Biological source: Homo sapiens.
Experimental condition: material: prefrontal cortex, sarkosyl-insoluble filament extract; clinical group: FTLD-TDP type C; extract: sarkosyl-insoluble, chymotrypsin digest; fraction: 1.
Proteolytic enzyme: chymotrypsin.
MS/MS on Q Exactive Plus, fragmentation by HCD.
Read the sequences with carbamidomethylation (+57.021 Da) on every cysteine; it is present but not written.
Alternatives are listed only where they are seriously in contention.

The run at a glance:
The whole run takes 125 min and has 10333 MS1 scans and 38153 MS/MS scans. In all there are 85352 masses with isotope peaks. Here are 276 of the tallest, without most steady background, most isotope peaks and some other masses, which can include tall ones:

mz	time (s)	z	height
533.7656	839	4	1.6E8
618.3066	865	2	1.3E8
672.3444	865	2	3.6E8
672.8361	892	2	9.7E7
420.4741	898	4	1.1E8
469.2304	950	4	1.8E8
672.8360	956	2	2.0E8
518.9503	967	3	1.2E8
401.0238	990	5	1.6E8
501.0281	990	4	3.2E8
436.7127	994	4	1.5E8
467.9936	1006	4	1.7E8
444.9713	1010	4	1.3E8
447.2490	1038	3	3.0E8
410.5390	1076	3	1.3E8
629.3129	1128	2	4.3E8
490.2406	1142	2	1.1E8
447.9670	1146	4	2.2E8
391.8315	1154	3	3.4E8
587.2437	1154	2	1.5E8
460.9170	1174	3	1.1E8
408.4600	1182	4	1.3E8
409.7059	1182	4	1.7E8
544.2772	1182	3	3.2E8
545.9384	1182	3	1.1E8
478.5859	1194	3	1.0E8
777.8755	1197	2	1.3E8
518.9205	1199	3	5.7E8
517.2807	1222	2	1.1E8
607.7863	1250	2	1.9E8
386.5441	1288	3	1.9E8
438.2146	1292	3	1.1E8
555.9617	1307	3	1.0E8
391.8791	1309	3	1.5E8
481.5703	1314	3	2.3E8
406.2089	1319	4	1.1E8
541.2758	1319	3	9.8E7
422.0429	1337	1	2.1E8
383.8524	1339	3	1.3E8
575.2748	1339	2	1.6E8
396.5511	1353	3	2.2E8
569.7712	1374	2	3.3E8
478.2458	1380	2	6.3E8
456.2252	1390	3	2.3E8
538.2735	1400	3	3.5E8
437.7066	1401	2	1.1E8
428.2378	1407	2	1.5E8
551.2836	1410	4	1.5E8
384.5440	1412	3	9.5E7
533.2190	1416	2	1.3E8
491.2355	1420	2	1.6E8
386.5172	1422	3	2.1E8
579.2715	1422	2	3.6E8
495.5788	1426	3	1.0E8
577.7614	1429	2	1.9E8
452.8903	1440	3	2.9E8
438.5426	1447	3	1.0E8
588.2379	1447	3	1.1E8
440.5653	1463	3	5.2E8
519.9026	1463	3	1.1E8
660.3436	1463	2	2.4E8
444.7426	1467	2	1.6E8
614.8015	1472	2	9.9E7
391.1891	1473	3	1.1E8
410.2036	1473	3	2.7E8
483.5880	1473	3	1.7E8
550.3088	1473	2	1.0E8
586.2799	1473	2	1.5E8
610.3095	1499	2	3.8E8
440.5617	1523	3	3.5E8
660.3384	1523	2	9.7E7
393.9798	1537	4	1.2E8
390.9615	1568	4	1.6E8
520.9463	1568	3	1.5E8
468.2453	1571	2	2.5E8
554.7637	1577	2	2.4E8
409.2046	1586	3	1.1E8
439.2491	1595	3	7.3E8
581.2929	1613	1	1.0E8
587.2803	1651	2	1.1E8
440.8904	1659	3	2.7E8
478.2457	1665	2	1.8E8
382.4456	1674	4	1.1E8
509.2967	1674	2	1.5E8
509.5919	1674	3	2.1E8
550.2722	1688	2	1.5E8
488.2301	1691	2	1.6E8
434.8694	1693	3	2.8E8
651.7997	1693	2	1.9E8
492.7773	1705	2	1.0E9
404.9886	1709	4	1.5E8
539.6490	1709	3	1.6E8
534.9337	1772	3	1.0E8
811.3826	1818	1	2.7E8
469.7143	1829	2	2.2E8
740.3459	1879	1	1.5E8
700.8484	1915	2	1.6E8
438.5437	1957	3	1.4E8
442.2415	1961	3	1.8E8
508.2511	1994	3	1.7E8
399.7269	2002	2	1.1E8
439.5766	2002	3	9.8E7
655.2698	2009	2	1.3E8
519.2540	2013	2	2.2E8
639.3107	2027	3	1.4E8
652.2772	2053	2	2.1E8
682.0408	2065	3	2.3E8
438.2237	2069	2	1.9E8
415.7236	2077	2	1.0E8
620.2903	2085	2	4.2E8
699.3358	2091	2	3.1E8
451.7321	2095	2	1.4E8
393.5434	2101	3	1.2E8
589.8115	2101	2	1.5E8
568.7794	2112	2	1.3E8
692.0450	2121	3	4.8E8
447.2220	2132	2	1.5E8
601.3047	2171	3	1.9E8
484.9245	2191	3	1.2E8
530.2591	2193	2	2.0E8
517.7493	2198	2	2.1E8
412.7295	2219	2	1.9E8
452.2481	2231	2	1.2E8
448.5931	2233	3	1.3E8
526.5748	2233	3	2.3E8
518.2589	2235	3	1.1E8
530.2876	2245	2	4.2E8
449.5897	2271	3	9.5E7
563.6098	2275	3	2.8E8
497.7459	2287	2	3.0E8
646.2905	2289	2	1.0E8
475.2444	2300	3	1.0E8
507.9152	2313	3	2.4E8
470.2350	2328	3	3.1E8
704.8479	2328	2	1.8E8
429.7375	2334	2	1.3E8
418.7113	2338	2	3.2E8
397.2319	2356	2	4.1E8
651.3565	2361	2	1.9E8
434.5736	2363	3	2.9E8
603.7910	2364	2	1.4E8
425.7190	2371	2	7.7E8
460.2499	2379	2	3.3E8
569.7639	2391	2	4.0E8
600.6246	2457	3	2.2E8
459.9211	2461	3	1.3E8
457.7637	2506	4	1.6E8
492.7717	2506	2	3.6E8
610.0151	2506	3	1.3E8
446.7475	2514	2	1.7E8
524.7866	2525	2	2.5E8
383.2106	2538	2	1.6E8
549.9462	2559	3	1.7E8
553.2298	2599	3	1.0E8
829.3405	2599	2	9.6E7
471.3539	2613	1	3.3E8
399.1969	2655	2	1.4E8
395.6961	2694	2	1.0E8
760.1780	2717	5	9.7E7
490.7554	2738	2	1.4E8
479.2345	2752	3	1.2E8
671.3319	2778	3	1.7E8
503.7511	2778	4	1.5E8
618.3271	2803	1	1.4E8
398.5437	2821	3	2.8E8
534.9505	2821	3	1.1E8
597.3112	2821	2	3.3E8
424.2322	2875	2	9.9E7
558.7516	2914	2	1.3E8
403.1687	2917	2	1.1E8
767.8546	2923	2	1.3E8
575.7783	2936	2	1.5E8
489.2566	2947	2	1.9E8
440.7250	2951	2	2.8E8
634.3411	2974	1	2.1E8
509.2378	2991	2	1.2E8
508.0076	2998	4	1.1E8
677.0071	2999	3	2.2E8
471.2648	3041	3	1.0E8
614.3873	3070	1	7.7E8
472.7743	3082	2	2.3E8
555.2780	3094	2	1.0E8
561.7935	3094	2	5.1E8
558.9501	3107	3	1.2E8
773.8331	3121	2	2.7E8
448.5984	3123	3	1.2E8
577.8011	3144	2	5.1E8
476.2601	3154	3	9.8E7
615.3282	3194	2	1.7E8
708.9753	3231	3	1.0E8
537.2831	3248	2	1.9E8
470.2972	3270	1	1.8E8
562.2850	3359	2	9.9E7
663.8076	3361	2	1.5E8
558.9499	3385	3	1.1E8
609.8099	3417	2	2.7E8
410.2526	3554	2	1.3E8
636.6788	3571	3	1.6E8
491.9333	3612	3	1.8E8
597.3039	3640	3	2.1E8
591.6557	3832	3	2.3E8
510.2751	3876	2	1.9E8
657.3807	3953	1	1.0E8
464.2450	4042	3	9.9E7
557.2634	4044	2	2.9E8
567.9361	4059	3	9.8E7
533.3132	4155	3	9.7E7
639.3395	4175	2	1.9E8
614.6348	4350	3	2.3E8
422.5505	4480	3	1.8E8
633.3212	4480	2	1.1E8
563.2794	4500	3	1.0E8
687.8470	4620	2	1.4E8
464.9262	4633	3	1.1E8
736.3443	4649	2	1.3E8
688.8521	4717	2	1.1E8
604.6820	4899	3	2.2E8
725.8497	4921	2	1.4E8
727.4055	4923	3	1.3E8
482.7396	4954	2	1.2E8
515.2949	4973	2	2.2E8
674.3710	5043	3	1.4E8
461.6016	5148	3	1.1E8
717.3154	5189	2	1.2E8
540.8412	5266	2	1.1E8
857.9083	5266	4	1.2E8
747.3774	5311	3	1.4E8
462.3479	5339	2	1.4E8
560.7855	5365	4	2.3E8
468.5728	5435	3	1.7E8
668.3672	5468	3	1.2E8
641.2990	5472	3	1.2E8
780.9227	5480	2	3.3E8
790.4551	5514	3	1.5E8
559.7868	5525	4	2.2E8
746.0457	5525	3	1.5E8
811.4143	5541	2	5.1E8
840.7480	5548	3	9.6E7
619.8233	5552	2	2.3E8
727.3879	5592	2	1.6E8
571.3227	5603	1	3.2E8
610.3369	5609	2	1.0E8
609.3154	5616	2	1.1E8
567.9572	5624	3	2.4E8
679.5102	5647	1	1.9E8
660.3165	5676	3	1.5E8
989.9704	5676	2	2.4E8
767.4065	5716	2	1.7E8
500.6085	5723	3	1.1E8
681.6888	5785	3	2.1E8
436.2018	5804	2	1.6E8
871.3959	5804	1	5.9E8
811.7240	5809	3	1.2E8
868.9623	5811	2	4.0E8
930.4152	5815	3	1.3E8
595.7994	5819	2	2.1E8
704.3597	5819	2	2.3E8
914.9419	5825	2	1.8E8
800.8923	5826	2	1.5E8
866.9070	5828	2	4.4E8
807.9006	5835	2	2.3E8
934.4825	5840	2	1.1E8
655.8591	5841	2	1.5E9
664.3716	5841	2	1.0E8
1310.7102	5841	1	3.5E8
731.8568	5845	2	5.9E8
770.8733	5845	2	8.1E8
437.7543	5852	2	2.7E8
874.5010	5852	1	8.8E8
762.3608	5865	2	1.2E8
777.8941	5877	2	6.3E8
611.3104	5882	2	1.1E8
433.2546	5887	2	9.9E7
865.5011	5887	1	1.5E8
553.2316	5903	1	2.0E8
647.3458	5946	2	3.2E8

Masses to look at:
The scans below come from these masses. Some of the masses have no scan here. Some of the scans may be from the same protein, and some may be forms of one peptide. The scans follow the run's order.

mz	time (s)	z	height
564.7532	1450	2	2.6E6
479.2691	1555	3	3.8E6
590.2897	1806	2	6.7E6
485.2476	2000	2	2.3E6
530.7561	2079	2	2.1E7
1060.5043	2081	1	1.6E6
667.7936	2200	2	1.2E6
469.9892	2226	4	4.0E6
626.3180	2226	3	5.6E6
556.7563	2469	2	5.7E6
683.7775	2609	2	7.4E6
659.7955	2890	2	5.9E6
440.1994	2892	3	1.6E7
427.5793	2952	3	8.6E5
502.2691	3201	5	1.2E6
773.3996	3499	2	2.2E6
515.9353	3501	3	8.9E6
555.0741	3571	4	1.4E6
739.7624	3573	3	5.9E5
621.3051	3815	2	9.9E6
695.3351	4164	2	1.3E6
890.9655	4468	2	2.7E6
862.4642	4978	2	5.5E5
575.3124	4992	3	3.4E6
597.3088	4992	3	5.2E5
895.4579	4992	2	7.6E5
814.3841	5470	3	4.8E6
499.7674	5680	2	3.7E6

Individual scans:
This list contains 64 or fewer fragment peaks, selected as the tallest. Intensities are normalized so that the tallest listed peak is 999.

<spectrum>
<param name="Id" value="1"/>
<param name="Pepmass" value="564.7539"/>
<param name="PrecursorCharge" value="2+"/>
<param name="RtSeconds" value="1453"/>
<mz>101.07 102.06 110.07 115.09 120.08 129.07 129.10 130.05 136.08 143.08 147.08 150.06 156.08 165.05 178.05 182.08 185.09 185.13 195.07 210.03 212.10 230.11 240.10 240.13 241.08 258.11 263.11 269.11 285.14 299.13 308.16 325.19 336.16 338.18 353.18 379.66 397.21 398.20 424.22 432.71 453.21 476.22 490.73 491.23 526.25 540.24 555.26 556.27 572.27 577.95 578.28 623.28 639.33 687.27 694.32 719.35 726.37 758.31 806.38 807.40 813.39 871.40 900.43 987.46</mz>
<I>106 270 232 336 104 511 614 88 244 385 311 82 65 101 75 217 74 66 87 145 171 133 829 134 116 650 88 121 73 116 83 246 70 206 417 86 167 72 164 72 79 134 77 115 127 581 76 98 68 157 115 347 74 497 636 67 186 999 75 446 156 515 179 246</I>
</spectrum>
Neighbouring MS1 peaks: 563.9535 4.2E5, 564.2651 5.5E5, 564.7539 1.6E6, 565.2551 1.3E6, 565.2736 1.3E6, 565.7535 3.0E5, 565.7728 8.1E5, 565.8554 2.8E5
Assigned peaks: {"y1 +Y": 182.08, "y2 +R": 338.18, "y3 +D": 453.21, "y4 +S": 540.24, "y5 +M[Oxidation]": 687.27, "y6 +A": 758.31, "y6^2+": 379.66, "y7 +I": 871.40, "b2 +EQ": 258.11, "y5-CH4SO": 623.28, "y6-CH4SO": 694.32, "y7-CH4SO": 807.40, "y8-H2O^2+": 491.23, "b2-H2O": 240.10, "b2-NH3": 241.08, "b3-H2O": 353.18, "b4-H2O": 424.22, "a1": 102.06, "a2": 230.11, "internal IA": 185.13, "Imm-Q": 101.07, "Imm-Y": 136.08}
What it could be:
- EQIAM[Oxidation]SDRY (prob. 99%)

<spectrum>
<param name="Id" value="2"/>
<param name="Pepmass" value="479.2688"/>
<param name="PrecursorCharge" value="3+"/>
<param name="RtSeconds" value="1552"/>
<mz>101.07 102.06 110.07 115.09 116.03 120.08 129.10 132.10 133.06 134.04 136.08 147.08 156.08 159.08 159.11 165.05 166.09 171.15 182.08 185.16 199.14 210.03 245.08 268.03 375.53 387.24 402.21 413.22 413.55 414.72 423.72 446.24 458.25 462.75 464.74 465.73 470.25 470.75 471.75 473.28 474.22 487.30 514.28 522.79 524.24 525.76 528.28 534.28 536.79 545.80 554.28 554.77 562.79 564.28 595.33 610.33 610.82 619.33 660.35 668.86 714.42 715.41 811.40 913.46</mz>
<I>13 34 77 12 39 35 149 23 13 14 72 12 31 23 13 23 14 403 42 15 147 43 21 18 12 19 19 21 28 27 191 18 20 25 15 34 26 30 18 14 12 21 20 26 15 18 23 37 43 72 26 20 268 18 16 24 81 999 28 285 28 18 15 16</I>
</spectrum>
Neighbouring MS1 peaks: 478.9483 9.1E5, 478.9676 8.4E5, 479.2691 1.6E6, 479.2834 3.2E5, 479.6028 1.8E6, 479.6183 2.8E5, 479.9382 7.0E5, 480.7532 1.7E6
Assigned peaks: {"y1 +F": 166.09, "y3 +HV": 402.21, "y5 +RR": 714.42, "y8^2+ +HSE": 534.28, "y9^2+ +G": 562.79, "y9^3+": 375.53, "y10^2+ +L": 619.33, "y11^2+ +V": 668.86, "y11^3+": 446.24, "b2 +VV": 199.14, "y6-H2O^2+": 413.22, "y7-NH3": 913.46, "y8-NH3^2+": 525.76, "y9-NH3^2+": 554.28, "y10-H2O^2+": 610.33, "y10-NH3^2+": 610.82, "y11-NH3^2+": 660.35, "a2": 171.15, "Imm-E": 102.06, "Imm-H": 110.07, "Imm-F": 120.08}
What it could be:
- VVLGHSERRHVF (prob. 98%)

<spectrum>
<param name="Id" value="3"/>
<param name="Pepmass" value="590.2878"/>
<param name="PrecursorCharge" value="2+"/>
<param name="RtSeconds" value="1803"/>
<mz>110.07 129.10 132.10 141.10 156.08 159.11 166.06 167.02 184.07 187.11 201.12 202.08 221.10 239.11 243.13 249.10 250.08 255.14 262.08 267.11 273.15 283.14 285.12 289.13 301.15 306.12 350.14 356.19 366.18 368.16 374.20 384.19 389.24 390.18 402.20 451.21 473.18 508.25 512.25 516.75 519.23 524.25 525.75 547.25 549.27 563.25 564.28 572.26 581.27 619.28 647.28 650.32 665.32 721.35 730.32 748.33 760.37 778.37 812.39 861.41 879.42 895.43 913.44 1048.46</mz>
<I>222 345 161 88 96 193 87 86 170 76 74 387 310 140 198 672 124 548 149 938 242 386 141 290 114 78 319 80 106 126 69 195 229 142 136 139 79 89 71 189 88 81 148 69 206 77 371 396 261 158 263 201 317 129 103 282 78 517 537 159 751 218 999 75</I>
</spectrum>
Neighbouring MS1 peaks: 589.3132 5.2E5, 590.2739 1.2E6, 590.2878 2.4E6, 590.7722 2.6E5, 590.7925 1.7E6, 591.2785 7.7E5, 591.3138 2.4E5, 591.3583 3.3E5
Assigned peaks: {"y1 +L": 132.10, "y3 +KE": 389.24, "y4 +C": 549.27, "y5 +T": 650.32, "y6 +A": 721.35, "y7 +G": 778.37, "y8 +T": 879.42, "b3 +GGS": 202.08, "b4 +V": 301.15, "b5 +T": 402.20, "y2-H2O": 243.13, "y7-H2O": 760.37, "y8-H2O": 861.41, "y10-H2O^2+": 524.25, "b3-H2O": 184.07, "b4-H2O": 283.14, "b5-H2O": 384.19, "b7-H2O": 512.25, "b10-H2O^2+": 451.21, "a4": 273.15, "a5": 374.20, "internal TCK": 390.18, "internal TCKE": 519.23}
What it could be:
- GGSVTGATCKEL (prob. 99%)

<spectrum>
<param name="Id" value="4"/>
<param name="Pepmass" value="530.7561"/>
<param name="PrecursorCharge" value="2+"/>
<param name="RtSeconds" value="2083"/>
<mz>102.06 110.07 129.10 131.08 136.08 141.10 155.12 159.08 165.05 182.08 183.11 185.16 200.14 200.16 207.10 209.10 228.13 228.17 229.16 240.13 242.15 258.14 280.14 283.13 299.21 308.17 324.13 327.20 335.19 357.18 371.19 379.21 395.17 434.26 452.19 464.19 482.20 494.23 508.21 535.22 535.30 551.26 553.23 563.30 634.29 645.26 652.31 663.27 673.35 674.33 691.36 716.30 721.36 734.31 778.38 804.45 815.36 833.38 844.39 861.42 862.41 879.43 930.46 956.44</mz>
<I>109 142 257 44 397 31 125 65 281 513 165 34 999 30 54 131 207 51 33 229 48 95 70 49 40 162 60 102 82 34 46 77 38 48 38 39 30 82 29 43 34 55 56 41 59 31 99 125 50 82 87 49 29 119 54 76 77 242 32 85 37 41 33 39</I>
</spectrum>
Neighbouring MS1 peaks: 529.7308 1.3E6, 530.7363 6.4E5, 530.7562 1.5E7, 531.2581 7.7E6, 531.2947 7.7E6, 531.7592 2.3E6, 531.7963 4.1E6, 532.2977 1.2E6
Assigned peaks: {"y1 +Y": 182.08, "y2 +T": 283.13, "y6": 663.27, "y7 +A": 734.31, "y8 +V": 833.38, "b2 +NL": 228.13, "b3 +V": 327.20, "b5 +AH": 535.30, "b7 +AD": 721.36, "b8 +G": 778.38, "b9 +T": 879.43, "y5-H2O": 508.21, "y6-H2O": 645.26, "y7-H2O": 716.30, "y8-H2O": 815.36, "b9-H2O": 861.42, "b9-NH3": 862.41, "a2": 200.14, "a3": 299.21, "internal GT-CO": 131.08, "internal GT": 159.08, "internal AH": 209.10, "internal AHA": 280.14, "internal VAH": 308.17, "internal HAD": 324.13, "internal VAHA": 379.21, "internal AHAD": 395.17, "Imm-H": 110.07, "Imm-Y": 136.08}
What it could be:
- NLVAHADGTY (prob. 99%)

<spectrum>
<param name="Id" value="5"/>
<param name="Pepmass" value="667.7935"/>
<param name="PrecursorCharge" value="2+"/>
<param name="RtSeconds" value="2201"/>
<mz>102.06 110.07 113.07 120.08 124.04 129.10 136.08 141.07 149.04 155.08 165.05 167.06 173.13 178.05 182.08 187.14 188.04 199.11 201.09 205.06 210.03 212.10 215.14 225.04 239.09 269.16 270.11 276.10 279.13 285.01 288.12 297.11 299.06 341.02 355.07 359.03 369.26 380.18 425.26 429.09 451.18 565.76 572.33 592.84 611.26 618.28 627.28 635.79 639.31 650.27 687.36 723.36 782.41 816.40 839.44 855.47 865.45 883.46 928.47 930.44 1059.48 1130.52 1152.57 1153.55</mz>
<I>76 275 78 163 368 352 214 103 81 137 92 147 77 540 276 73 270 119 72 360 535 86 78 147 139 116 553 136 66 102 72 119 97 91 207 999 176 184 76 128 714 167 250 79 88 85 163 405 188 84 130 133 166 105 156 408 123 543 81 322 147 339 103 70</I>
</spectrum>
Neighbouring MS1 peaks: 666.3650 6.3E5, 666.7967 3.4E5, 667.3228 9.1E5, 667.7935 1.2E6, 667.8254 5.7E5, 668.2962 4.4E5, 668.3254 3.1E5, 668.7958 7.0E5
Assigned peaks: {"y2 +HL": 269.16, "y3 +R": 425.26, "y4 +F": 572.33, "y5 +D": 687.36, "y6 +E": 816.40, "y7 +N": 930.44, "y8 +E": 1059.48, "y9 +A": 1130.52, "y9^2+": 565.76, "b2 +GM[Oxidation]": 205.06, "b3 +A": 276.10, "b2-CH4SO": 141.07, "b3-CH4SO": 212.10, "prec-CH4SO^2+": 635.79, "Imm-E": 102.06, "Imm-H": 110.07, "Imm-F": 120.08}
What it could be:
- GM[Oxidation]AENEDFRHL (prob. 99%)

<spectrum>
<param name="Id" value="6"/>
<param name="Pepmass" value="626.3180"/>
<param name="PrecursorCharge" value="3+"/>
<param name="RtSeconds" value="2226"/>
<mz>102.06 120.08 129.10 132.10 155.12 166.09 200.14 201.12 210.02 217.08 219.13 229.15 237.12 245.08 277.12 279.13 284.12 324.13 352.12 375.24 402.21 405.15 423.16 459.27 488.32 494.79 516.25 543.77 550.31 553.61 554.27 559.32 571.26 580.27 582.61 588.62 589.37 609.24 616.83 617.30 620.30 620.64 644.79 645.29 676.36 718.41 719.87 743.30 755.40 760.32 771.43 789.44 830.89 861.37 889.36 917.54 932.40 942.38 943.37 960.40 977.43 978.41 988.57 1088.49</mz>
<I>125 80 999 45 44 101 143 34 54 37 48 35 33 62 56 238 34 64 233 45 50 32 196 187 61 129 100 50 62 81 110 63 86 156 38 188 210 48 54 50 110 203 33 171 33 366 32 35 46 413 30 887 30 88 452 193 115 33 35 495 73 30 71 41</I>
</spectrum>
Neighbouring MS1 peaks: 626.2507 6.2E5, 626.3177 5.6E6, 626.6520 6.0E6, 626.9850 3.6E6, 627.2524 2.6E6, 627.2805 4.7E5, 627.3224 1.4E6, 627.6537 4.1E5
Assigned peaks: {"y1 +L": 132.10, "y2 +S": 219.13, "y3 +R": 375.24, "y4 +I": 488.32, "y5 +T": 589.37, "y6 +E": 718.41, "y7 +A": 789.44, "y8 +K": 917.54, "y8^2+": 459.27, "y9 +A": 988.57, "y9^2+": 494.79, "y10^2+ +E": 559.32, "y11^2+ +D": 616.83, "b4": 402.21, "b5 +N": 516.25, "b6 +E": 645.29, "b7 +D": 760.32, "b8 +E": 889.36, "b9 +A": 960.40, "b10 +K": 1088.49, "b11^2+ +A": 580.27, "b12^2+ +E": 644.79, "y2-H2O": 201.12, "y7-H2O": 771.43, "y10-H2O^2+": 550.31, "b7-NH3": 743.30, "b9-H2O": 942.38, "b9-NH3": 943.37, "b11-H2O^2+": 571.26, "a6": 617.30, "a8": 861.37, "a9": 932.40, "prec-NH3^3+": 620.64, "internal AK": 200.14, "internal ED-CO": 217.08, "internal ED": 245.08, "Imm-E": 102.06}
What it could be:
- RSSANEDEAKAETIRSL (prob. 99%)

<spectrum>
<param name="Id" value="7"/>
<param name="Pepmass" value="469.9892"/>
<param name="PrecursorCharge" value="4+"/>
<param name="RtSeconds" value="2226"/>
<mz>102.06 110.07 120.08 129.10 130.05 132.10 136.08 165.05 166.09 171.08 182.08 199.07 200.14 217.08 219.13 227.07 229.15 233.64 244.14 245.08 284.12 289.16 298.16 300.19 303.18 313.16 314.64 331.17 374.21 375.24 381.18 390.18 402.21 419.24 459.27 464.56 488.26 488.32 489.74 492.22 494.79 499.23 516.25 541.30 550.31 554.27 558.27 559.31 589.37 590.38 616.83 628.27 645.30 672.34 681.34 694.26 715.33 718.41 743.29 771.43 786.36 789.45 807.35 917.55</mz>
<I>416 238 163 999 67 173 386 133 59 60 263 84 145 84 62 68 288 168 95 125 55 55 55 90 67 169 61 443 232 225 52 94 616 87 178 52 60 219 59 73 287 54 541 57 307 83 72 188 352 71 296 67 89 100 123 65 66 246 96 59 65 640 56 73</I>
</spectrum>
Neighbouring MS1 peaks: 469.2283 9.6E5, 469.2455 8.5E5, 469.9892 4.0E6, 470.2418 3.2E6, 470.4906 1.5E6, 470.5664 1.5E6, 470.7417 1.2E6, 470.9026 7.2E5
Same neutral mass as scan 6, in a different charge state and at about the same time. The peaks in common include that scan's y5, y6, y7, y8, y8^2+, y9^2+, y10^2+ and y11^2+.
Assigned peaks: {"y1 +L": 132.10, "y2 +S": 219.13, "y3 +R": 375.24, "y4 +I": 488.32, "y5 +T": 589.37, "y6 +E": 718.41, "y7 +A": 789.45, "y8 +K": 917.55, "y8^2+": 459.27, "y9^2+ +A": 494.79, "y10^2+ +E": 559.31, "y11^2+ +D": 616.83, "y12^2+ +E": 681.34, "b2 +RS": 244.14, "b3 +S": 331.17, "b4 +A": 402.21, "b5 +N": 516.25, "b6 +E": 645.30, "y10-H2O^2+": 550.31, "y12-H2O^2+": 672.34, "b3-H2O": 313.16, "b5-NH3": 499.23, "b6-NH3": 628.27, "b6-NH3^2+": 314.64, "b7-NH3": 743.29, "a3": 303.18, "a4": 374.21, "a5": 488.26, "internal AK": 200.14, "internal ED-CO": 217.08, "internal ED-H2O": 227.07, "internal ED": 245.08, "Imm-E": 102.06}
What it could be:
- RSSANEDEAKAETIRSL (prob. 99%)

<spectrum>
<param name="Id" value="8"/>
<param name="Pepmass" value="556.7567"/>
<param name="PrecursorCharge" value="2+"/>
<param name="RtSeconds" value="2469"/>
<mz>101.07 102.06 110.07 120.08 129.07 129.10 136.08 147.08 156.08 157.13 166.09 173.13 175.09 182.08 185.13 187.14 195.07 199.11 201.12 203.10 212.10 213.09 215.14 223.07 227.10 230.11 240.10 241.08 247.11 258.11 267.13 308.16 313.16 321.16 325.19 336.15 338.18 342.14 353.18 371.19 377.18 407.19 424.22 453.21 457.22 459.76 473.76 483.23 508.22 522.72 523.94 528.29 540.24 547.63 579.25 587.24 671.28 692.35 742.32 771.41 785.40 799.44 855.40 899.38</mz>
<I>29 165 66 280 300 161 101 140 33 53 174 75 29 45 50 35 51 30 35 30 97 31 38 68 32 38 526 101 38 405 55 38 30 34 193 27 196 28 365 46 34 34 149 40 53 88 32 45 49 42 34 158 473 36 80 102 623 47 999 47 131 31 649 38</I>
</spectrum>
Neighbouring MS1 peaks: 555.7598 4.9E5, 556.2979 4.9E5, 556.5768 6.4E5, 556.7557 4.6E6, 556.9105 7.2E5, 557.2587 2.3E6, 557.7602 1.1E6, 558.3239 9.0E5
Relative to scan 1, this peptide measures about 15.99 Da lighter. The peaks in common include scan 1's b2, y1, y2, y3 and y4. Shifted by that mass: scan 1's y5 to 671.28, y6 to 742.32, y7 to 855.40.
Assigned peaks: {"y1 +Y": 182.08, "y2 +R": 338.18, "y3 +D": 453.21, "y4 +S": 540.24, "y5 +M": 671.28, "y6 +A": 742.32, "y7 +I": 855.40, "b2 +EQ": 258.11, "b3 +I": 371.19, "y2-NH3": 321.16, "y8-H2O^2+": 483.23, "b2-H2O": 240.10, "b2-NH3": 241.08, "b3-H2O": 353.18, "b4-H2O": 424.22, "b8-H2O^2+": 457.22, "a1": 102.06, "a2": 230.11, "internal IA-CO": 157.13, "internal IA": 185.13, "Imm-Q": 101.07, "Imm-Y": 136.08}
What it could be:
- EQIAMSDRY (prob. 99%)

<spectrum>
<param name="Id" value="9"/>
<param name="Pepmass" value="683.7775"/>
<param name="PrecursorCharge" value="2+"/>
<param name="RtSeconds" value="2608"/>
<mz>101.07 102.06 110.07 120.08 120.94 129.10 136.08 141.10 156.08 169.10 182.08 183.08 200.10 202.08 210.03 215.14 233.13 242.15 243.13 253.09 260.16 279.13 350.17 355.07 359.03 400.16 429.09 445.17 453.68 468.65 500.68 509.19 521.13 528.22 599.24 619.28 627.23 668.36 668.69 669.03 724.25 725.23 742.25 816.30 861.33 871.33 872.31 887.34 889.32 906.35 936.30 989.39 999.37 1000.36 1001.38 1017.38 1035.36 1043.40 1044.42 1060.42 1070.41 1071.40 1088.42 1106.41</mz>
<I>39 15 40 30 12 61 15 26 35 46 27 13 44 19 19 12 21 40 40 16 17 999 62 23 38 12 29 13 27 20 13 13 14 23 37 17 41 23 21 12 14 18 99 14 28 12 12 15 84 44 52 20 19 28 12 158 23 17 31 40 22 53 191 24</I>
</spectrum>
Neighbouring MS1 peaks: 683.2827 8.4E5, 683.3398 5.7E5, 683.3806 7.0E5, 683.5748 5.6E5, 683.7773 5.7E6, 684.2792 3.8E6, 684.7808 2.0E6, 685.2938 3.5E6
Assigned peaks: {"y1 +Y": 182.08, "y2 +P": 279.13, "y3 +A": 350.17, "b2 +SN": 202.08, "b5 +CQH": 627.23, "b6 +D": 742.25, "b7 +F": 889.32, "b7^2+": 445.17, "b8 +Q": 1017.38, "b8^2+": 509.19, "b9 +A": 1088.42, "b6-H2O": 724.25, "b6-NH3": 725.23, "b8-H2O": 999.37, "b8-NH3": 1000.36, "b8-NH3^2+": 500.68, "b9-H2O": 1070.41, "b9-NH3": 1071.40, "a7": 861.33, "a8": 989.39, "a9": 1060.42, "internal AP-CO": 141.10, "internal AP": 169.10, "internal QA": 200.10, "internal HD": 253.09, "internal HDF": 400.16, "internal QHDF": 528.22, "Imm-Q": 101.07, "Imm-H": 110.07, "Imm-F": 120.08, "Imm-Y": 136.08}
What it could be:
- SNCQHDFQAPY (prob. 99%)

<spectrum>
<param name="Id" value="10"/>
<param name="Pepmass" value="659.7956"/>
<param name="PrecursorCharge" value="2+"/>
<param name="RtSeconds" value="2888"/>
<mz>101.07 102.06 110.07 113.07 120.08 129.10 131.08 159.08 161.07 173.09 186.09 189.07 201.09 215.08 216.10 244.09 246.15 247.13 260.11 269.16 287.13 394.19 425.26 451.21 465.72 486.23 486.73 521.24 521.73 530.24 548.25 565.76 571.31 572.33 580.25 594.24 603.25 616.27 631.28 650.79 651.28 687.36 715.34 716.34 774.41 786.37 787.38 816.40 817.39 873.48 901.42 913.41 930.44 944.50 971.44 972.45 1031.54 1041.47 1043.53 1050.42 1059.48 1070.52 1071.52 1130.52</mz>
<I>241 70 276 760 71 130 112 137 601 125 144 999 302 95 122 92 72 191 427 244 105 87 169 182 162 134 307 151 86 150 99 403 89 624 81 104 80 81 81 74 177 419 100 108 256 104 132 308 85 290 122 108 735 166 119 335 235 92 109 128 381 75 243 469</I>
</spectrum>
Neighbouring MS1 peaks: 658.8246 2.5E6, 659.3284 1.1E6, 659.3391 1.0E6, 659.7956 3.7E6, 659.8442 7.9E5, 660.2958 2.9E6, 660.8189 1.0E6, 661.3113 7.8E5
Relative to scan 5, the neutral mass is about 16.00 Da lighter. Recurring here: scan 5's y3, y4, y5, y6, y7, y8, y9 and y9^2+. Moved by the same mass: that scan's b2 to 189.07, b3 to 260.11.
Assigned peaks: {"y2 +HL": 269.16, "y3 +R": 425.26, "y4 +F": 572.33, "y5 +D": 687.36, "y6 +E": 816.40, "y7 +N": 930.44, "y7^2+": 465.72, "y8 +E": 1059.48, "y8^2+": 530.24, "y9 +A": 1130.52, "y9^2+": 565.76, "y10^2+ +M": 631.28, "b2 +GM": 189.07, "b3 +A": 260.11, "b9": 1050.42, "b10^2+ +H": 594.24, "y7-NH3": 913.41, "y8-H2O": 1041.47, "y8-H2O^2+": 521.24, "y8-NH3^2+": 521.73, "a2": 161.07, "prec-H2O^2+": 650.79, "prec-NH3^2+": 651.28, "internal AE-CO": 173.09, "internal AE": 201.09, "internal EN-CO": 216.10, "internal EN": 244.09, "internal EDFR": 548.25, "Imm-E": 102.06, "Imm-H": 110.07, "Imm-F": 120.08}
What it could be:
- GMAENEDFRHL (prob. 99%)

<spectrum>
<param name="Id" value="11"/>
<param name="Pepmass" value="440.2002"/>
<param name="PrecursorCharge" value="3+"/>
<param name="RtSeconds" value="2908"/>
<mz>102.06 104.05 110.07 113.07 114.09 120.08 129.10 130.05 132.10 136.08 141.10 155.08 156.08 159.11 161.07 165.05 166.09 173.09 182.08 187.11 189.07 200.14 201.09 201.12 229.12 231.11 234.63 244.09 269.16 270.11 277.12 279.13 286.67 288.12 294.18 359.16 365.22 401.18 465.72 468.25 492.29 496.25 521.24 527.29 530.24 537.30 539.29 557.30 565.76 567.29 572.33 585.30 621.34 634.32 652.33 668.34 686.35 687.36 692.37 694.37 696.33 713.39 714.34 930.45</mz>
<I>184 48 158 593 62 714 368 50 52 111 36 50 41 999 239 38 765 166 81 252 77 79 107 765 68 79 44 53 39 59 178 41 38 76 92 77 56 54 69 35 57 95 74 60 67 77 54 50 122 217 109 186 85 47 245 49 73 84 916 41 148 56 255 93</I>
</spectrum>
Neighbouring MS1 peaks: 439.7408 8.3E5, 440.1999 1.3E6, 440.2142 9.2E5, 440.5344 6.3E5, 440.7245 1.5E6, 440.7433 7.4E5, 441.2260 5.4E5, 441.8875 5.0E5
Same neutral mass as scan 10, in a different charge state and at about the same time. Recurring here: scan 10's b2, y2, y4, y5, y7, y7^2+, y8^2+ and y9^2+.
Assigned peaks: {"y1 +L": 132.10, "y2 +H": 269.16, "y4 +FR": 572.33, "y4^2+": 286.67, "y5 +D": 687.36, "y7 +NE": 930.45, "y7^2+": 465.72, "y8^2+ +E": 530.24, "y9^2+ +A": 565.76, "b2 +GM": 189.07, "y1-H2O": 114.09, "y8-H2O^2+": 521.24, "a2": 161.07, "Imm-E": 102.06, "Imm-M": 104.05, "Imm-H": 110.07, "Imm-F": 120.08}
What it could be:
- GMAENEDFRHL (prob. 99%)

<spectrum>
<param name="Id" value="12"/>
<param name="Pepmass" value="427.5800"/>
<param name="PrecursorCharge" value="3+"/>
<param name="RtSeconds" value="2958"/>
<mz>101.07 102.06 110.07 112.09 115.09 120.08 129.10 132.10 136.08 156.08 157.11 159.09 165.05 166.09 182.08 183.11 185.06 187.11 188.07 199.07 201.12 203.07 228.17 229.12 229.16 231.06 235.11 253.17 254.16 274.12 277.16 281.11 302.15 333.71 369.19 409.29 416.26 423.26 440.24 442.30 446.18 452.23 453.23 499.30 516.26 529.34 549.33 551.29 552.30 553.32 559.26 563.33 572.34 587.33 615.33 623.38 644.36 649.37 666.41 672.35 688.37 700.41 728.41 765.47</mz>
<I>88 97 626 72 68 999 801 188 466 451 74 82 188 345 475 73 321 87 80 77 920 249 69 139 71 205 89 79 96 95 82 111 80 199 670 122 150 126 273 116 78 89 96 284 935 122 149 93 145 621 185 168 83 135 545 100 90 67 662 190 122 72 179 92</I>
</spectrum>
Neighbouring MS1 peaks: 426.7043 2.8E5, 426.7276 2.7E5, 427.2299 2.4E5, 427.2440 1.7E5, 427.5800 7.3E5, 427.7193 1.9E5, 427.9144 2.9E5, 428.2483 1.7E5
Assigned peaks: {"y1 +H": 156.08, "y3 +RQ": 440.24, "y4 +I": 553.32, "y4^2+": 277.16, "y5 +L": 666.41, "y5^2+": 333.71, "y6 +V": 765.47, "b2 +RP": 254.16, "b3 +D": 369.19, "b4 +F": 516.26, "b5 +V": 615.33, "b6 +L": 728.41, "b8^2+ +IR": 499.30, "b9^2+ +Q": 563.33, "y5-NH3": 649.37, "a5": 587.33, "Imm-Q": 101.07, "Imm-H": 110.07, "Imm-R-NH3": 112.09, "Imm-F": 120.08}
What it could be:
- RPDFVLIRQH (prob. 99%)

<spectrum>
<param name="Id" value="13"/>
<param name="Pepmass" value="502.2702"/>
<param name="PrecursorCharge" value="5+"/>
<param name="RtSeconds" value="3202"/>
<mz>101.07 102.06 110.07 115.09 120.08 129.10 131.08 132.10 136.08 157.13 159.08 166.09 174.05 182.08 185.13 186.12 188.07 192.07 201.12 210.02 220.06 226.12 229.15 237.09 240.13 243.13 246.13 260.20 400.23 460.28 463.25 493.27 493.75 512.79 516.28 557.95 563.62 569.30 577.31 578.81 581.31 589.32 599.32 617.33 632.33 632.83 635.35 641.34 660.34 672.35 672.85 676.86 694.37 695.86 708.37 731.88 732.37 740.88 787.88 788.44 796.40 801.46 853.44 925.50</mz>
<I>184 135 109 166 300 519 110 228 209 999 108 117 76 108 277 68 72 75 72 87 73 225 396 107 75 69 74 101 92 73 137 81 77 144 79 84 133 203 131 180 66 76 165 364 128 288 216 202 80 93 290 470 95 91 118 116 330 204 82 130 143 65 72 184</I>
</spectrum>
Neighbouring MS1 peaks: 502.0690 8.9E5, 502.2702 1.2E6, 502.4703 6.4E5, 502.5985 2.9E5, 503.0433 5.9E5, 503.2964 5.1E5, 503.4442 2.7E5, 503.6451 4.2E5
Assigned peaks: {"y6": 788.44, "y7 +H": 925.50, "y7^2+": 463.25, "y8^2+ +V": 512.79, "y9^2+ +E": 577.31, "y10^2+ +Q": 641.34, "y11^2+ +A": 676.86, "y12^2+ +Q": 740.88, "y14^2+ +PQ": 853.44, "y14^3+": 569.30, "y17^3+ +TAT": 660.34, "b2 +AI": 185.13, "b9": 801.46, "y10-H2O^2+": 632.33, "y10-NH3^2+": 632.83, "y12-H2O^2+": 731.88, "y12-NH3^2+": 732.37, "y13-NH3^2+": 796.40, "a2": 157.13, "internal GT-CO": 131.08, "internal GT": 159.08, "internal GK": 186.12, "internal PQ": 226.12, "Imm-Q": 101.07, "Imm-E": 102.06, "Imm-H": 110.07}
What it could be:
- AIGTGKTATPQQAQEVHEKLRGW isolated at M+1 (prob. 90%)

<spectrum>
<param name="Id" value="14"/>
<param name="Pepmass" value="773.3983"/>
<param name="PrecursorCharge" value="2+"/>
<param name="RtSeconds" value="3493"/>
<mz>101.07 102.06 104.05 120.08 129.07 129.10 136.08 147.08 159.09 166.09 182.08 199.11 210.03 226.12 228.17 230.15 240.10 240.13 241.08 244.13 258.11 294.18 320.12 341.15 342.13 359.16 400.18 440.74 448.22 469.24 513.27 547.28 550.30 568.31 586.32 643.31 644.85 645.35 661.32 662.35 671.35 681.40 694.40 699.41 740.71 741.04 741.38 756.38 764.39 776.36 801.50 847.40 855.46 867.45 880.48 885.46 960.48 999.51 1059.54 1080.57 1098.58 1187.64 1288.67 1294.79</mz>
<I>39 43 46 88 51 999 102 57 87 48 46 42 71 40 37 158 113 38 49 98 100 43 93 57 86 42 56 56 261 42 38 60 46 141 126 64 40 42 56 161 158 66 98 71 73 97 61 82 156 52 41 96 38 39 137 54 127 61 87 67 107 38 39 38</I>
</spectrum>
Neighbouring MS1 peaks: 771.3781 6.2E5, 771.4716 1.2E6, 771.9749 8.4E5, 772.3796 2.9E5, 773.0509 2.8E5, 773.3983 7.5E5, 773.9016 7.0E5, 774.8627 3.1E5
Assigned peaks: {"y2 +DW": 320.12, "y3 +K": 448.22, "y4 +V": 547.28, "y5 +N": 661.32, "y6 +D": 776.36, "y7 +A": 847.40, "y8 +I": 960.48, "y9 +V": 1059.54, "y10 +K": 1187.64, "y11 +T": 1288.67, "y11^2+": 644.85, "b2 +EQ": 258.11, "b3 +T": 359.16, "b5 +KV": 586.32, "b6 +I": 699.41, "b8 +AD": 885.46, "b9 +N": 999.51, "b10 +V": 1098.58, "b12^2+ +KD": 671.35, "y5-H2O": 643.31, "b2-H2O": 240.10, "b2-NH3": 241.08, "b3-H2O": 341.15, "b3-NH3": 342.13, "b4-H2O": 469.24, "b5-H2O": 568.31, "b6-H2O": 681.40, "b8-H2O": 867.45, "b10-H2O": 1080.57, "b12-H2O^2+": 662.35, "a1": 102.06, "prec-H2O^2+": 764.39, "internal KV": 228.17, "internal TK": 230.15, "internal KD": 244.13, "internal ADNV": 400.18, "Imm-Q": 101.07, "Imm-W": 159.09, "y11^2+ isotope": 645.35}
What it could be:
- EQTKVIADNVKDW (prob. 99%)

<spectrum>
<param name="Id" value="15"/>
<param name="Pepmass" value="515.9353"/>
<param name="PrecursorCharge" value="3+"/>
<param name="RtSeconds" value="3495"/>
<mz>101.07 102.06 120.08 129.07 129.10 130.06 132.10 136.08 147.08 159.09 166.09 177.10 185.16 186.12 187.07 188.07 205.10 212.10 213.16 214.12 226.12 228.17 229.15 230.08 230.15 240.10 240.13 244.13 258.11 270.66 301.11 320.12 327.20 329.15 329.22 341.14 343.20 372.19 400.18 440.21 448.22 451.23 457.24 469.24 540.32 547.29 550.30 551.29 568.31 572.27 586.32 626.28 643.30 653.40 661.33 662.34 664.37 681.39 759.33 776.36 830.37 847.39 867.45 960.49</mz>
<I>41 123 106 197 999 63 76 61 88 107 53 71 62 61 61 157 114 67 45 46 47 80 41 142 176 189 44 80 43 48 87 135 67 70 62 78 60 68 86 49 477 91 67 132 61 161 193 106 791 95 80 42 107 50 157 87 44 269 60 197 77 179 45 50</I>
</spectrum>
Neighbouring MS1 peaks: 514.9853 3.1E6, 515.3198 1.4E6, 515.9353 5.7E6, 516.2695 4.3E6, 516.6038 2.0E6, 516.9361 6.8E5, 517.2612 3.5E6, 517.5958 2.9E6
The same neutral mass as scan 14, in a different charge state and at about the same time. The peaks in common include that scan's b5, y2, y3, y4, y5, y6, y7 and y8.
Assigned peaks: {"y1 +W": 205.10, "y2 +D": 320.12, "y3 +K": 448.22, "y4 +V": 547.29, "y5 +N": 661.33, "y6 +D": 776.36, "y7 +A": 847.39, "y8 +I": 960.49, "b2 +EQ": 258.11, "b4^2+ +TK": 244.13, "b5 +V": 586.32, "y6-NH3": 759.33, "y7-NH3": 830.37, "b2-H2O": 240.10, "b3-H2O": 341.14, "b4-H2O": 469.24, "b5-H2O": 568.31, "b6-H2O": 681.39, "b8-H2O": 867.45, "a1": 102.06, "internal VI-CO": 185.16, "internal NV-CO": 186.12, "internal AD": 187.07, "internal VI": 213.16, "internal NV": 214.12, "internal KV": 228.17, "internal DN": 230.08, "internal TK": 230.15, "internal ADN": 301.11, "internal DNV": 329.15, "internal TKV": 329.22, "internal VKD": 343.20, "internal ADNV": 400.18, "internal DNVK": 457.24, "Imm-Q": 101.07, "Imm-W": 159.09}
What it could be:
- EQTKVIADNVKDW (prob. 99%)

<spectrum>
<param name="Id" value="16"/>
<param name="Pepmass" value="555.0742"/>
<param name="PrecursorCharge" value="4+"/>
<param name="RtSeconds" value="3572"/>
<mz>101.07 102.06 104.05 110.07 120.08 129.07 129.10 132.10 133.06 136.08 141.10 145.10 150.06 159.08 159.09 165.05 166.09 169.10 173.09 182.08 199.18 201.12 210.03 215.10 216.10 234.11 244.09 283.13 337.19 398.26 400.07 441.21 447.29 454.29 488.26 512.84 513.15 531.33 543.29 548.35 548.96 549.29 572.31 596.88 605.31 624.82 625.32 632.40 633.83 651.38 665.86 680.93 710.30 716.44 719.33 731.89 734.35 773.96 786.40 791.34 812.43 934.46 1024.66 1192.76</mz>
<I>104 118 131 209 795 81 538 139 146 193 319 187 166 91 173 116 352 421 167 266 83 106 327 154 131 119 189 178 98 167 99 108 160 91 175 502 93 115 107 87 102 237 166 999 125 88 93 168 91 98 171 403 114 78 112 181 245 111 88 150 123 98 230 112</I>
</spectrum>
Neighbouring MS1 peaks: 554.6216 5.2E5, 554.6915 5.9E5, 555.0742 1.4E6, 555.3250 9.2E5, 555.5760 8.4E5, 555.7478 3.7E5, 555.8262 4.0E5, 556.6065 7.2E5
Assigned peaks: {"y1 +L": 132.10, "y10": 1024.66, "y10^2+": 512.84, "y11^2+ +A": 548.35, "y12 +P": 1192.76, "y12^2+": 596.88, "y12^3+": 398.26, "y13^2+ +A": 632.40, "y14^2+ +P": 680.93, "y14^3+": 454.29, "y15^2+ +A": 716.44, "y16^2+ +D": 773.96, "b2 +TA": 173.09, "b7": 572.31, "b9 +VD": 786.40, "b6-H2O": 441.21, "a2": 145.10, "internal SAG": 216.10, "internal APAP": 337.19}
What it could be:
- TAASAGLVDAPAPAPAAARKAKVL (prob. 90%)

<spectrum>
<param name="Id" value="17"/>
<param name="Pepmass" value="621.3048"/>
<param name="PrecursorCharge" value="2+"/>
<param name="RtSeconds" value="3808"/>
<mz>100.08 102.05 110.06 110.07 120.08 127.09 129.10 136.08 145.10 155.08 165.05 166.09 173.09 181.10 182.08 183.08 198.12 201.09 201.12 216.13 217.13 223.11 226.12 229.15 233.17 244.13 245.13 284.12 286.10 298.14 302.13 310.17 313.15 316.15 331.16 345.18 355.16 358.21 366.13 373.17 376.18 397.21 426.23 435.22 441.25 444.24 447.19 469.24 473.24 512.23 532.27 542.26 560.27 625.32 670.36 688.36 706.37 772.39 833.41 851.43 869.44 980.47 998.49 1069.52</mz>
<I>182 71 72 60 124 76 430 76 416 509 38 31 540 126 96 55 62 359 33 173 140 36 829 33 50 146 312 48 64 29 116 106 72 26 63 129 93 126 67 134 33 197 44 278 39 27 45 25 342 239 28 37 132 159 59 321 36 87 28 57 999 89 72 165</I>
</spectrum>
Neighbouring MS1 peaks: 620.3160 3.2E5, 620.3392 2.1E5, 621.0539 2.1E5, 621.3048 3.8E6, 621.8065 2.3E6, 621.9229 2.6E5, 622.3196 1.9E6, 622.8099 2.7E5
Assigned peaks: {"y1 +Y": 182.08, "y2 +K": 310.17, "y3 +S": 397.21, "y4 +D": 512.23, "y5 +I": 625.32, "y6 +F": 772.39, "y7 +P": 869.44, "y7^2+": 435.22, "y8 +E": 998.49, "y9 +A": 1069.52, "b2 +AT": 173.09, "b3 +A": 244.13, "b4 +E": 373.17, "y7-H2O": 851.43, "y8-H2O": 980.47, "b2-H2O": 155.08, "b3-H2O": 226.12, "b4-H2O": 355.16, "a2": 145.10, "a3": 216.13, "a4": 345.18, "internal AE-H2O": 183.08, "internal AE": 201.09, "internal PF-CO": 217.13, "internal PF": 245.13, "internal TAE-H2O": 284.12, "internal AEP": 298.14, "internal TAE": 302.13, "internal DSK-H2O": 313.15, "internal IDS": 316.15, "internal DSK": 331.16, "internal PFI": 358.21, "internal FID": 376.18, "internal IDSK": 444.24, "internal PFID": 473.24, "internal PFIDS": 560.27, "internal PFIDSK": 688.36, "Imm-E": 102.05, "Imm-F": 120.08, "Imm-Y": 136.08}
What it could be:
- ATAEPFIDSKY (prob. 99%)

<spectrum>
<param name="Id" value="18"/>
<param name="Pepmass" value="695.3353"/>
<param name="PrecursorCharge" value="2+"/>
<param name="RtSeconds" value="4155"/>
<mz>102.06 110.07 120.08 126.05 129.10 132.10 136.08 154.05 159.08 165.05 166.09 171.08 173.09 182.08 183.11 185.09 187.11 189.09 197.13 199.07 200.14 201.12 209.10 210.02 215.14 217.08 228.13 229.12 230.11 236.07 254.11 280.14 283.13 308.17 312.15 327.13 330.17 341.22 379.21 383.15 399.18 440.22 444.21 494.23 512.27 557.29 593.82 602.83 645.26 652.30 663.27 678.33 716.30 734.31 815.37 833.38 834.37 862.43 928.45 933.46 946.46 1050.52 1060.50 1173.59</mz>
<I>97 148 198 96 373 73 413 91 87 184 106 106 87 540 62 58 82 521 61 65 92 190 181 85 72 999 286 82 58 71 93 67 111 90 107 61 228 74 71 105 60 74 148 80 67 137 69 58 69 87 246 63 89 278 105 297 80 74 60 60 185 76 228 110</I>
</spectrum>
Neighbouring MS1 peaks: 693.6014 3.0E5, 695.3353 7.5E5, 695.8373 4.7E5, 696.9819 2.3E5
Compared with scan 4, this peptide measures about 329.16 Da heavier. Shared peaks include scan 4's y1, y2, y6, y7 and y8. Shifted by that mass: that scan's b2 to 557.29 (b5 here), b7 to 1050.52 (b10 here).
Assigned peaks: {"y1 +Y": 182.08, "y2 +T": 283.13, "y6": 663.27, "y7 +A": 734.31, "y8 +V": 833.38, "y9 +L": 946.46, "y10 +N": 1060.50, "y11 +L": 1173.59, "b2 +SE": 217.08, "b3 +L": 330.17, "b4 +N": 444.21, "b5 +L": 557.29, "b10": 1050.52, "y6-H2O": 645.26, "y7-H2O": 716.30, "y8-H2O": 815.37, "y9-H2O": 928.45, "b2-H2O": 199.07, "b3-H2O": 312.15, "a2": 189.09, "internal GT": 159.08, "internal LN-CO": 200.14, "internal AH": 209.10, "internal LN": 228.13, "internal AHA": 280.14, "internal VAH": 308.17, "internal LNL": 341.22, "internal VAHA": 379.21, "Imm-E": 102.06, "Imm-H": 110.07, "Imm-Y": 136.08}
What it could be:
- SELNLVAHADGTY (prob. 99%)

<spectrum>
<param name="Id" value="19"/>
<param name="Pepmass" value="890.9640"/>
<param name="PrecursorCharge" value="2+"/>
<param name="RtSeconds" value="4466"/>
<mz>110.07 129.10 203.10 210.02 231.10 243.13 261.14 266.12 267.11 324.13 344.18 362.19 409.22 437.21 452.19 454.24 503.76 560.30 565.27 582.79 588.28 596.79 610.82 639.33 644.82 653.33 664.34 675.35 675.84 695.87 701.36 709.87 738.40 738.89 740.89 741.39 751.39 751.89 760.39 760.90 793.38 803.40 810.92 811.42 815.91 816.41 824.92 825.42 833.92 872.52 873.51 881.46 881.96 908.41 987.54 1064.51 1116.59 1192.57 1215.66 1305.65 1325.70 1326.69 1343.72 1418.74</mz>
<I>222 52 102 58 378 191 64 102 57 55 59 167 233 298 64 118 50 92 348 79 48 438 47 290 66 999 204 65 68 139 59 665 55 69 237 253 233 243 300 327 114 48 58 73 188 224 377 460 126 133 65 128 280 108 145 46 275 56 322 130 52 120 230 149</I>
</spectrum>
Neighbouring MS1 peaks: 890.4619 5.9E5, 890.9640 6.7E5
Assigned peaks: {"y2 +EL": 261.14, "y3 +T": 362.19, "y7": 872.52, "y8 +D": 987.54, "y9 +E": 1116.59, "y10 +V": 1215.66, "y11 +Q": 1343.72, "y12^2+ +H": 740.89, "y14^2+ +GE": 833.92, "b4": 437.21, "b5 +Q": 565.27, "b6 +V": 664.34, "b7 +E": 793.38, "b8 +D": 908.41, "b9 +R": 1064.51, "b10 +Q": 1192.57, "b10^2+": 596.79, "b11 +L": 1305.65, "b11^2+": 653.33, "b12 +I": 1418.74, "b12^2+": 709.87, "b13^2+ +T": 760.39, "b14^2+ +E": 824.92, "y2-H2O": 243.13, "y3-H2O": 344.18, "y11-H2O": 1325.70, "y11-NH3": 1326.69, "y14-NH3^2+": 825.42, "b10-NH3^2+": 588.28, "b11-NH3^2+": 644.82, "b12-NH3^2+": 701.36, "b13-H2O^2+": 751.39, "b14-H2O^2+": 815.91, "b14-NH3^2+": 816.41, "a4": 409.22, "prec-H2O^2+": 881.46, "prec-NH3^2+": 881.96, "internal TE-CO": 203.10, "internal TE": 231.10, "internal HQ": 266.12, "internal EH": 267.11, "internal GEH": 324.13, "internal GEHQ": 452.19, "Imm-H": 110.07, "y12^2+ isotope": 741.39, "b13-H2O^2+ isotope": 751.89, "b13^2+ isotope": 760.90}
What it could be:
- IGEHQVEDRQLITEL isolated at M+1 (prob. 99%)

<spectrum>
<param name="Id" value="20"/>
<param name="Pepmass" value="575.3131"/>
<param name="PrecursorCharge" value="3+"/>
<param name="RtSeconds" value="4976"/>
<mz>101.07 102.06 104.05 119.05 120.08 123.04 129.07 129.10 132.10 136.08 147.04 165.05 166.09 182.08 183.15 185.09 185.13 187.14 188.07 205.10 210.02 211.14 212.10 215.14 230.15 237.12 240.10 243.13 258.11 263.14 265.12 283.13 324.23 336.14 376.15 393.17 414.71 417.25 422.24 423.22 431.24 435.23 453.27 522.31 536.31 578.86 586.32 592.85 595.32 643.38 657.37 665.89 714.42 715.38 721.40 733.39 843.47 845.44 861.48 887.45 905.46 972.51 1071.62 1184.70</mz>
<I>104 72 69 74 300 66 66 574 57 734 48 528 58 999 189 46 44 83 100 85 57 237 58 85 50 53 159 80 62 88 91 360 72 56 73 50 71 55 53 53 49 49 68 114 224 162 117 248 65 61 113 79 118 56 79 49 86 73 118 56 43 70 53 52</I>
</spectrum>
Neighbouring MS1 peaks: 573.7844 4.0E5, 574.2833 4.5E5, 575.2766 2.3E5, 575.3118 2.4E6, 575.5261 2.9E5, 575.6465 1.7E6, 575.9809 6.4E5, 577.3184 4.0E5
Assigned peaks: {"y1 +Y": 182.08, "y2 +T": 283.13, "b2 +KT": 230.15, "b6": 586.32, "b7 +K": 714.42, "b8 +F": 861.48, "b8^2+": 431.24, "b10 +PL": 1071.62, "b10^2+": 536.31, "b11 +I": 1184.70, "b11^2+": 592.85, "b12^2+ +E": 657.37, "b13^2+ +Q": 721.40, "y2-H2O": 265.12, "y3-H2O": 393.17, "y7-H2O": 845.44, "b8-H2O": 843.47, "b8-H2O^2+": 422.24, "internal PL-CO": 183.15, "internal TL-CO": 187.14, "internal PL": 211.14, "internal TL": 215.14, "internal EQ-H2O": 240.10, "internal IE": 243.13, "internal EQ": 258.11, "internal PLI": 324.23, "internal PLIE": 453.27, "Imm-Q": 101.07, "Imm-E": 102.06, "Imm-F": 120.08, "Imm-Y": 136.08}
What it could be:
- KTLGGEKFPLIEQTY (prob. 99%)

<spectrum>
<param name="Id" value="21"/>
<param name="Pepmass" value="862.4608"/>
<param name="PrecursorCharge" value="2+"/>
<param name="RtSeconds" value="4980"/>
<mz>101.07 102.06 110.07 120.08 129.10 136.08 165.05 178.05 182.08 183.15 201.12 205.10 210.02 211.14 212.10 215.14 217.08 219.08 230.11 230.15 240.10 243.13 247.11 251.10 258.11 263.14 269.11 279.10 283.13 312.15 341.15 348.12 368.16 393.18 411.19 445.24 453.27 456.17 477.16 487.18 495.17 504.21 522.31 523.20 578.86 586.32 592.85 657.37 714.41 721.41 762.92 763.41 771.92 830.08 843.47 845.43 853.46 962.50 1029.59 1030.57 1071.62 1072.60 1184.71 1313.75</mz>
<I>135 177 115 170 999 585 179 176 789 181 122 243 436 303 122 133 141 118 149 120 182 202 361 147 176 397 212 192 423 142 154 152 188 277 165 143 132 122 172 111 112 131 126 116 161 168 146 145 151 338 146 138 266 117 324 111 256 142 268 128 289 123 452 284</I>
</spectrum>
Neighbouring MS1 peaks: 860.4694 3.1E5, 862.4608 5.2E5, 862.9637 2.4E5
Same neutral mass as scan 20, at another charge and at about the same time. Shared peaks include scan 20's b7, b10, b11, b11^2+, b12^2+, b13^2+, y1 and y2.
Assigned peaks: {"y1 +Y": 182.08, "y2 +T": 283.13, "y3 +Q": 411.19, "b2 +KT": 230.15, "b6": 586.32, "b7 +K": 714.41, "b10 +FPL": 1071.62, "b11 +I": 1184.71, "b11^2+": 592.85, "b12 +E": 1313.75, "b12^2+": 657.37, "b13^2+ +Q": 721.41, "b14^2+ +T": 771.92, "y3-H2O": 393.18, "y4-NH3": 523.20, "y7-H2O": 845.43, "b8-H2O": 843.47, "b14-H2O^2+": 762.92, "b14-NH3^2+": 763.41, "prec-H2O^2+": 853.46, "internal PL-CO": 183.15, "internal PL": 211.14, "internal QT-H2O": 212.10, "internal TL": 215.14, "internal QT": 230.11, "internal EQ-H2O": 240.10, "internal IE": 243.13, "internal EQ": 258.11, "internal PLIE": 453.27, "Imm-Q": 101.07, "Imm-E": 102.06, "Imm-F": 120.08, "Imm-Y": 136.08}
What it could be:
- KTLGGEKFPLIEQTY (prob. 90%)

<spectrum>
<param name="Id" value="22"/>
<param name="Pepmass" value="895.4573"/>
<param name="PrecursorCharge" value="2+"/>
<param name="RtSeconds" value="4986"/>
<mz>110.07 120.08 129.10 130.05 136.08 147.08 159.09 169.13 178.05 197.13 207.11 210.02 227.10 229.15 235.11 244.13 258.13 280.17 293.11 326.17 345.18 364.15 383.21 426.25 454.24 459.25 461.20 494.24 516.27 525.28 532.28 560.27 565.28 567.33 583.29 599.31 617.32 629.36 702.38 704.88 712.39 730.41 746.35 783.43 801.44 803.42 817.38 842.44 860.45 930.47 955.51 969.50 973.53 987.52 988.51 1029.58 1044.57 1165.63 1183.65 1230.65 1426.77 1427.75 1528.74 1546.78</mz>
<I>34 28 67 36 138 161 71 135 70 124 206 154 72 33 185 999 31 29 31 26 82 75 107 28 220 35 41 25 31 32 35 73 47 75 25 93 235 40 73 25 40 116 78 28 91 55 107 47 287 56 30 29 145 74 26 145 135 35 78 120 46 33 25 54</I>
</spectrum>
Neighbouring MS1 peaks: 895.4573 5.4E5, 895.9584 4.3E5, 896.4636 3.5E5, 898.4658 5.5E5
Assigned peaks: {"y1 +Q": 147.08, "y2 +P": 244.13, "y3 +T": 345.18, "y7": 702.38, "y8 +T": 803.42, "y9 +G": 860.45, "y10 +I": 973.53, "y11 +A": 1044.57, "y12 +W": 1230.65, "y14 +PV": 1426.77, "b2 +AY": 235.11, "b3 +E": 364.15, "b4 +P": 461.20, "b5 +V": 560.27, "b6 +W": 746.35, "b7 +A": 817.38, "b8 +I": 930.47, "b15": 1546.78, "y1-NH3": 130.05, "y2-NH3": 227.10, "y9-H2O": 842.44, "y14-H2O^2+": 704.88, "a2": 207.11, "a5": 532.28, "internal PV-CO": 169.13, "internal PV": 197.13, "internal WA": 258.13, "internal YE": 293.11, "internal PVW": 383.21, "internal PVWA": 454.24, "internal PVWAI": 567.33, "Imm-Y": 136.08, "Imm-W": 159.09}
What it could be:
- AYEPVWAIGTGKTATPQ (prob. 99%)

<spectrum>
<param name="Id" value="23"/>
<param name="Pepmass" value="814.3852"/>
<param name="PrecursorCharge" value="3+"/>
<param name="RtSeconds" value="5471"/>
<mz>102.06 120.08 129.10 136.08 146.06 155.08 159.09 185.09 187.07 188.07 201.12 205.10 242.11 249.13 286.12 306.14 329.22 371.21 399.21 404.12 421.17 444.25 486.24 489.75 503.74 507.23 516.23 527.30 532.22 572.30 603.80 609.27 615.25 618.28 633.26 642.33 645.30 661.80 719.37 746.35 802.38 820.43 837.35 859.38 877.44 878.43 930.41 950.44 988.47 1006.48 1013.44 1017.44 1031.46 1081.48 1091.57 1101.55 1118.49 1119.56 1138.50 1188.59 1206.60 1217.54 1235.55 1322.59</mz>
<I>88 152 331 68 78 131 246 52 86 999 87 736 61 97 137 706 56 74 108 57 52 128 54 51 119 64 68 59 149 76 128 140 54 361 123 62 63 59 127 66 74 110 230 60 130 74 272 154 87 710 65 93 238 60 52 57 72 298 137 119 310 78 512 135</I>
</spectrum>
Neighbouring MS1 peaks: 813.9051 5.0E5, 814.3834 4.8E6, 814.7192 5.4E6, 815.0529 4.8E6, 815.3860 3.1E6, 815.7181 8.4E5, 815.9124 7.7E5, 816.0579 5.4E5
Assigned peaks: {"y1 +W": 205.10, "y2 +T": 306.14, "y7": 837.35, "y8 +I": 950.44, "y9 +M": 1081.48, "y10 +G": 1138.50, "y11 +P": 1235.55, "y11^2+": 618.28, "y12 +S": 1322.59, "y12^2+": 661.80, "b3 +KVT": 329.22, "b4 +N[Deamidated]": 444.25, "b6 +GA": 572.30, "b7 +F": 719.37, "b8 +T": 820.43, "b9 +G": 877.44, "b10 +E": 1006.48, "b10^2+": 503.74, "b11 +I": 1119.56, "b12 +S": 1206.60, "b12^2+": 603.80, "y11-H2O": 1217.54, "y11-H2O^2+": 609.27, "b10-H2O": 988.47, "b11-H2O": 1101.55, "b12-H2O": 1188.59, "a11": 1091.57, "internal PG": 155.08, "internal SP": 185.09, "internal GE": 187.07, "internal VT": 201.12, "internal SPG": 242.11, "internal PGM": 286.12, "internal PGMI": 399.21, "internal DCGA": 404.12, "internal PGMIK": 527.30, "internal PGMIKD": 642.33, "Imm-E": 102.06, "Imm-F": 120.08, "Imm-W": 159.09}
What it could be:
- KVTN[Deamidated]GAFTGEISPGMIKDCGATW (prob. 98%)

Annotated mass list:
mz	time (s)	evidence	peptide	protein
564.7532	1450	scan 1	EQIAM[Oxidation]SDRY	SYN2 (or a close relative)
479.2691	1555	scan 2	VVLGHSERRHVF	TPI1
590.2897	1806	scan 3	GGSVTGATCKEL	TPI1
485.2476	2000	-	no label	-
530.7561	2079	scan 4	NLVAHADGTY	SYN2
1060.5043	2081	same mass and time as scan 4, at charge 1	NLVAHADGTY	SYN2
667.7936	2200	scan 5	GM[Oxidation]AENEDFRHL	SYN2
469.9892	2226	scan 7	RSSANEDEAKAETIRSL	SYN2
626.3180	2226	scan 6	RSSANEDEAKAETIRSL	SYN2
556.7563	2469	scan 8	EQIAMSDRY	SYN2 (or a close relative)
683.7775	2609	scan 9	SNCQHDFQAPY	MICOS10
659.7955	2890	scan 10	GMAENEDFRHL	SYN2
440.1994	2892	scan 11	GMAENEDFRHL	SYN2
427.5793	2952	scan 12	RPDFVLIRQH	SYN2
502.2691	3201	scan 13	AIGTGKTATPQQAQEVHEKLRGW isolated at M+1	TPI1
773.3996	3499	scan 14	EQTKVIADNVKDW	TPI1
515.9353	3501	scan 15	EQTKVIADNVKDW	TPI1
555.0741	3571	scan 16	TAASAGLVDAPAPAPAAARKAKVL	SYN2
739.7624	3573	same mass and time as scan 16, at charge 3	TAASAGLVDAPAPAPAAARKAKVL	SYN2
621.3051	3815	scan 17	ATAEPFIDSKY	SYN2
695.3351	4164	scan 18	SELNLVAHADGTY	SYN2
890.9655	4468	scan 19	IGEHQVEDRQLITEL isolated at M+1	SYN2
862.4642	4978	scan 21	KTLGGEKFPLIEQTY	SYN2
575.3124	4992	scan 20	KTLGGEKFPLIEQTY	SYN2
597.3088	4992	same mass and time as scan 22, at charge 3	AYEPVWAIGTGKTATPQ	TPI1
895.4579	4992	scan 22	AYEPVWAIGTGKTATPQ	TPI1
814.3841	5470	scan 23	KVTN[Deamidated]GAFTGEISPGMIKDCGATW	TPI1
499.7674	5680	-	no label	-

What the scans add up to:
- Scans 1, 4, 5, 6, 7, 8, 10, 11, 12, 16, 17, 18, 19, 20 and 21: 10 peptides of Synapsin-2 (SYN2, Q92777). These scans cover residues 93-116, 149-161, 179-188, 191-201, 237-251, 302-312, 345-353, 395-409 and 556-572 of its 582 residues. 1 of the peptides could also come from a close relative.
- Scans 2, 3, 13, 14, 15, 22 and 23: 6 peptides of Triosephosphate isomerase (TPI1, P60174). These scans cover residues 69-103, 146-158, 164-192 and 210-221 of its 249 residues.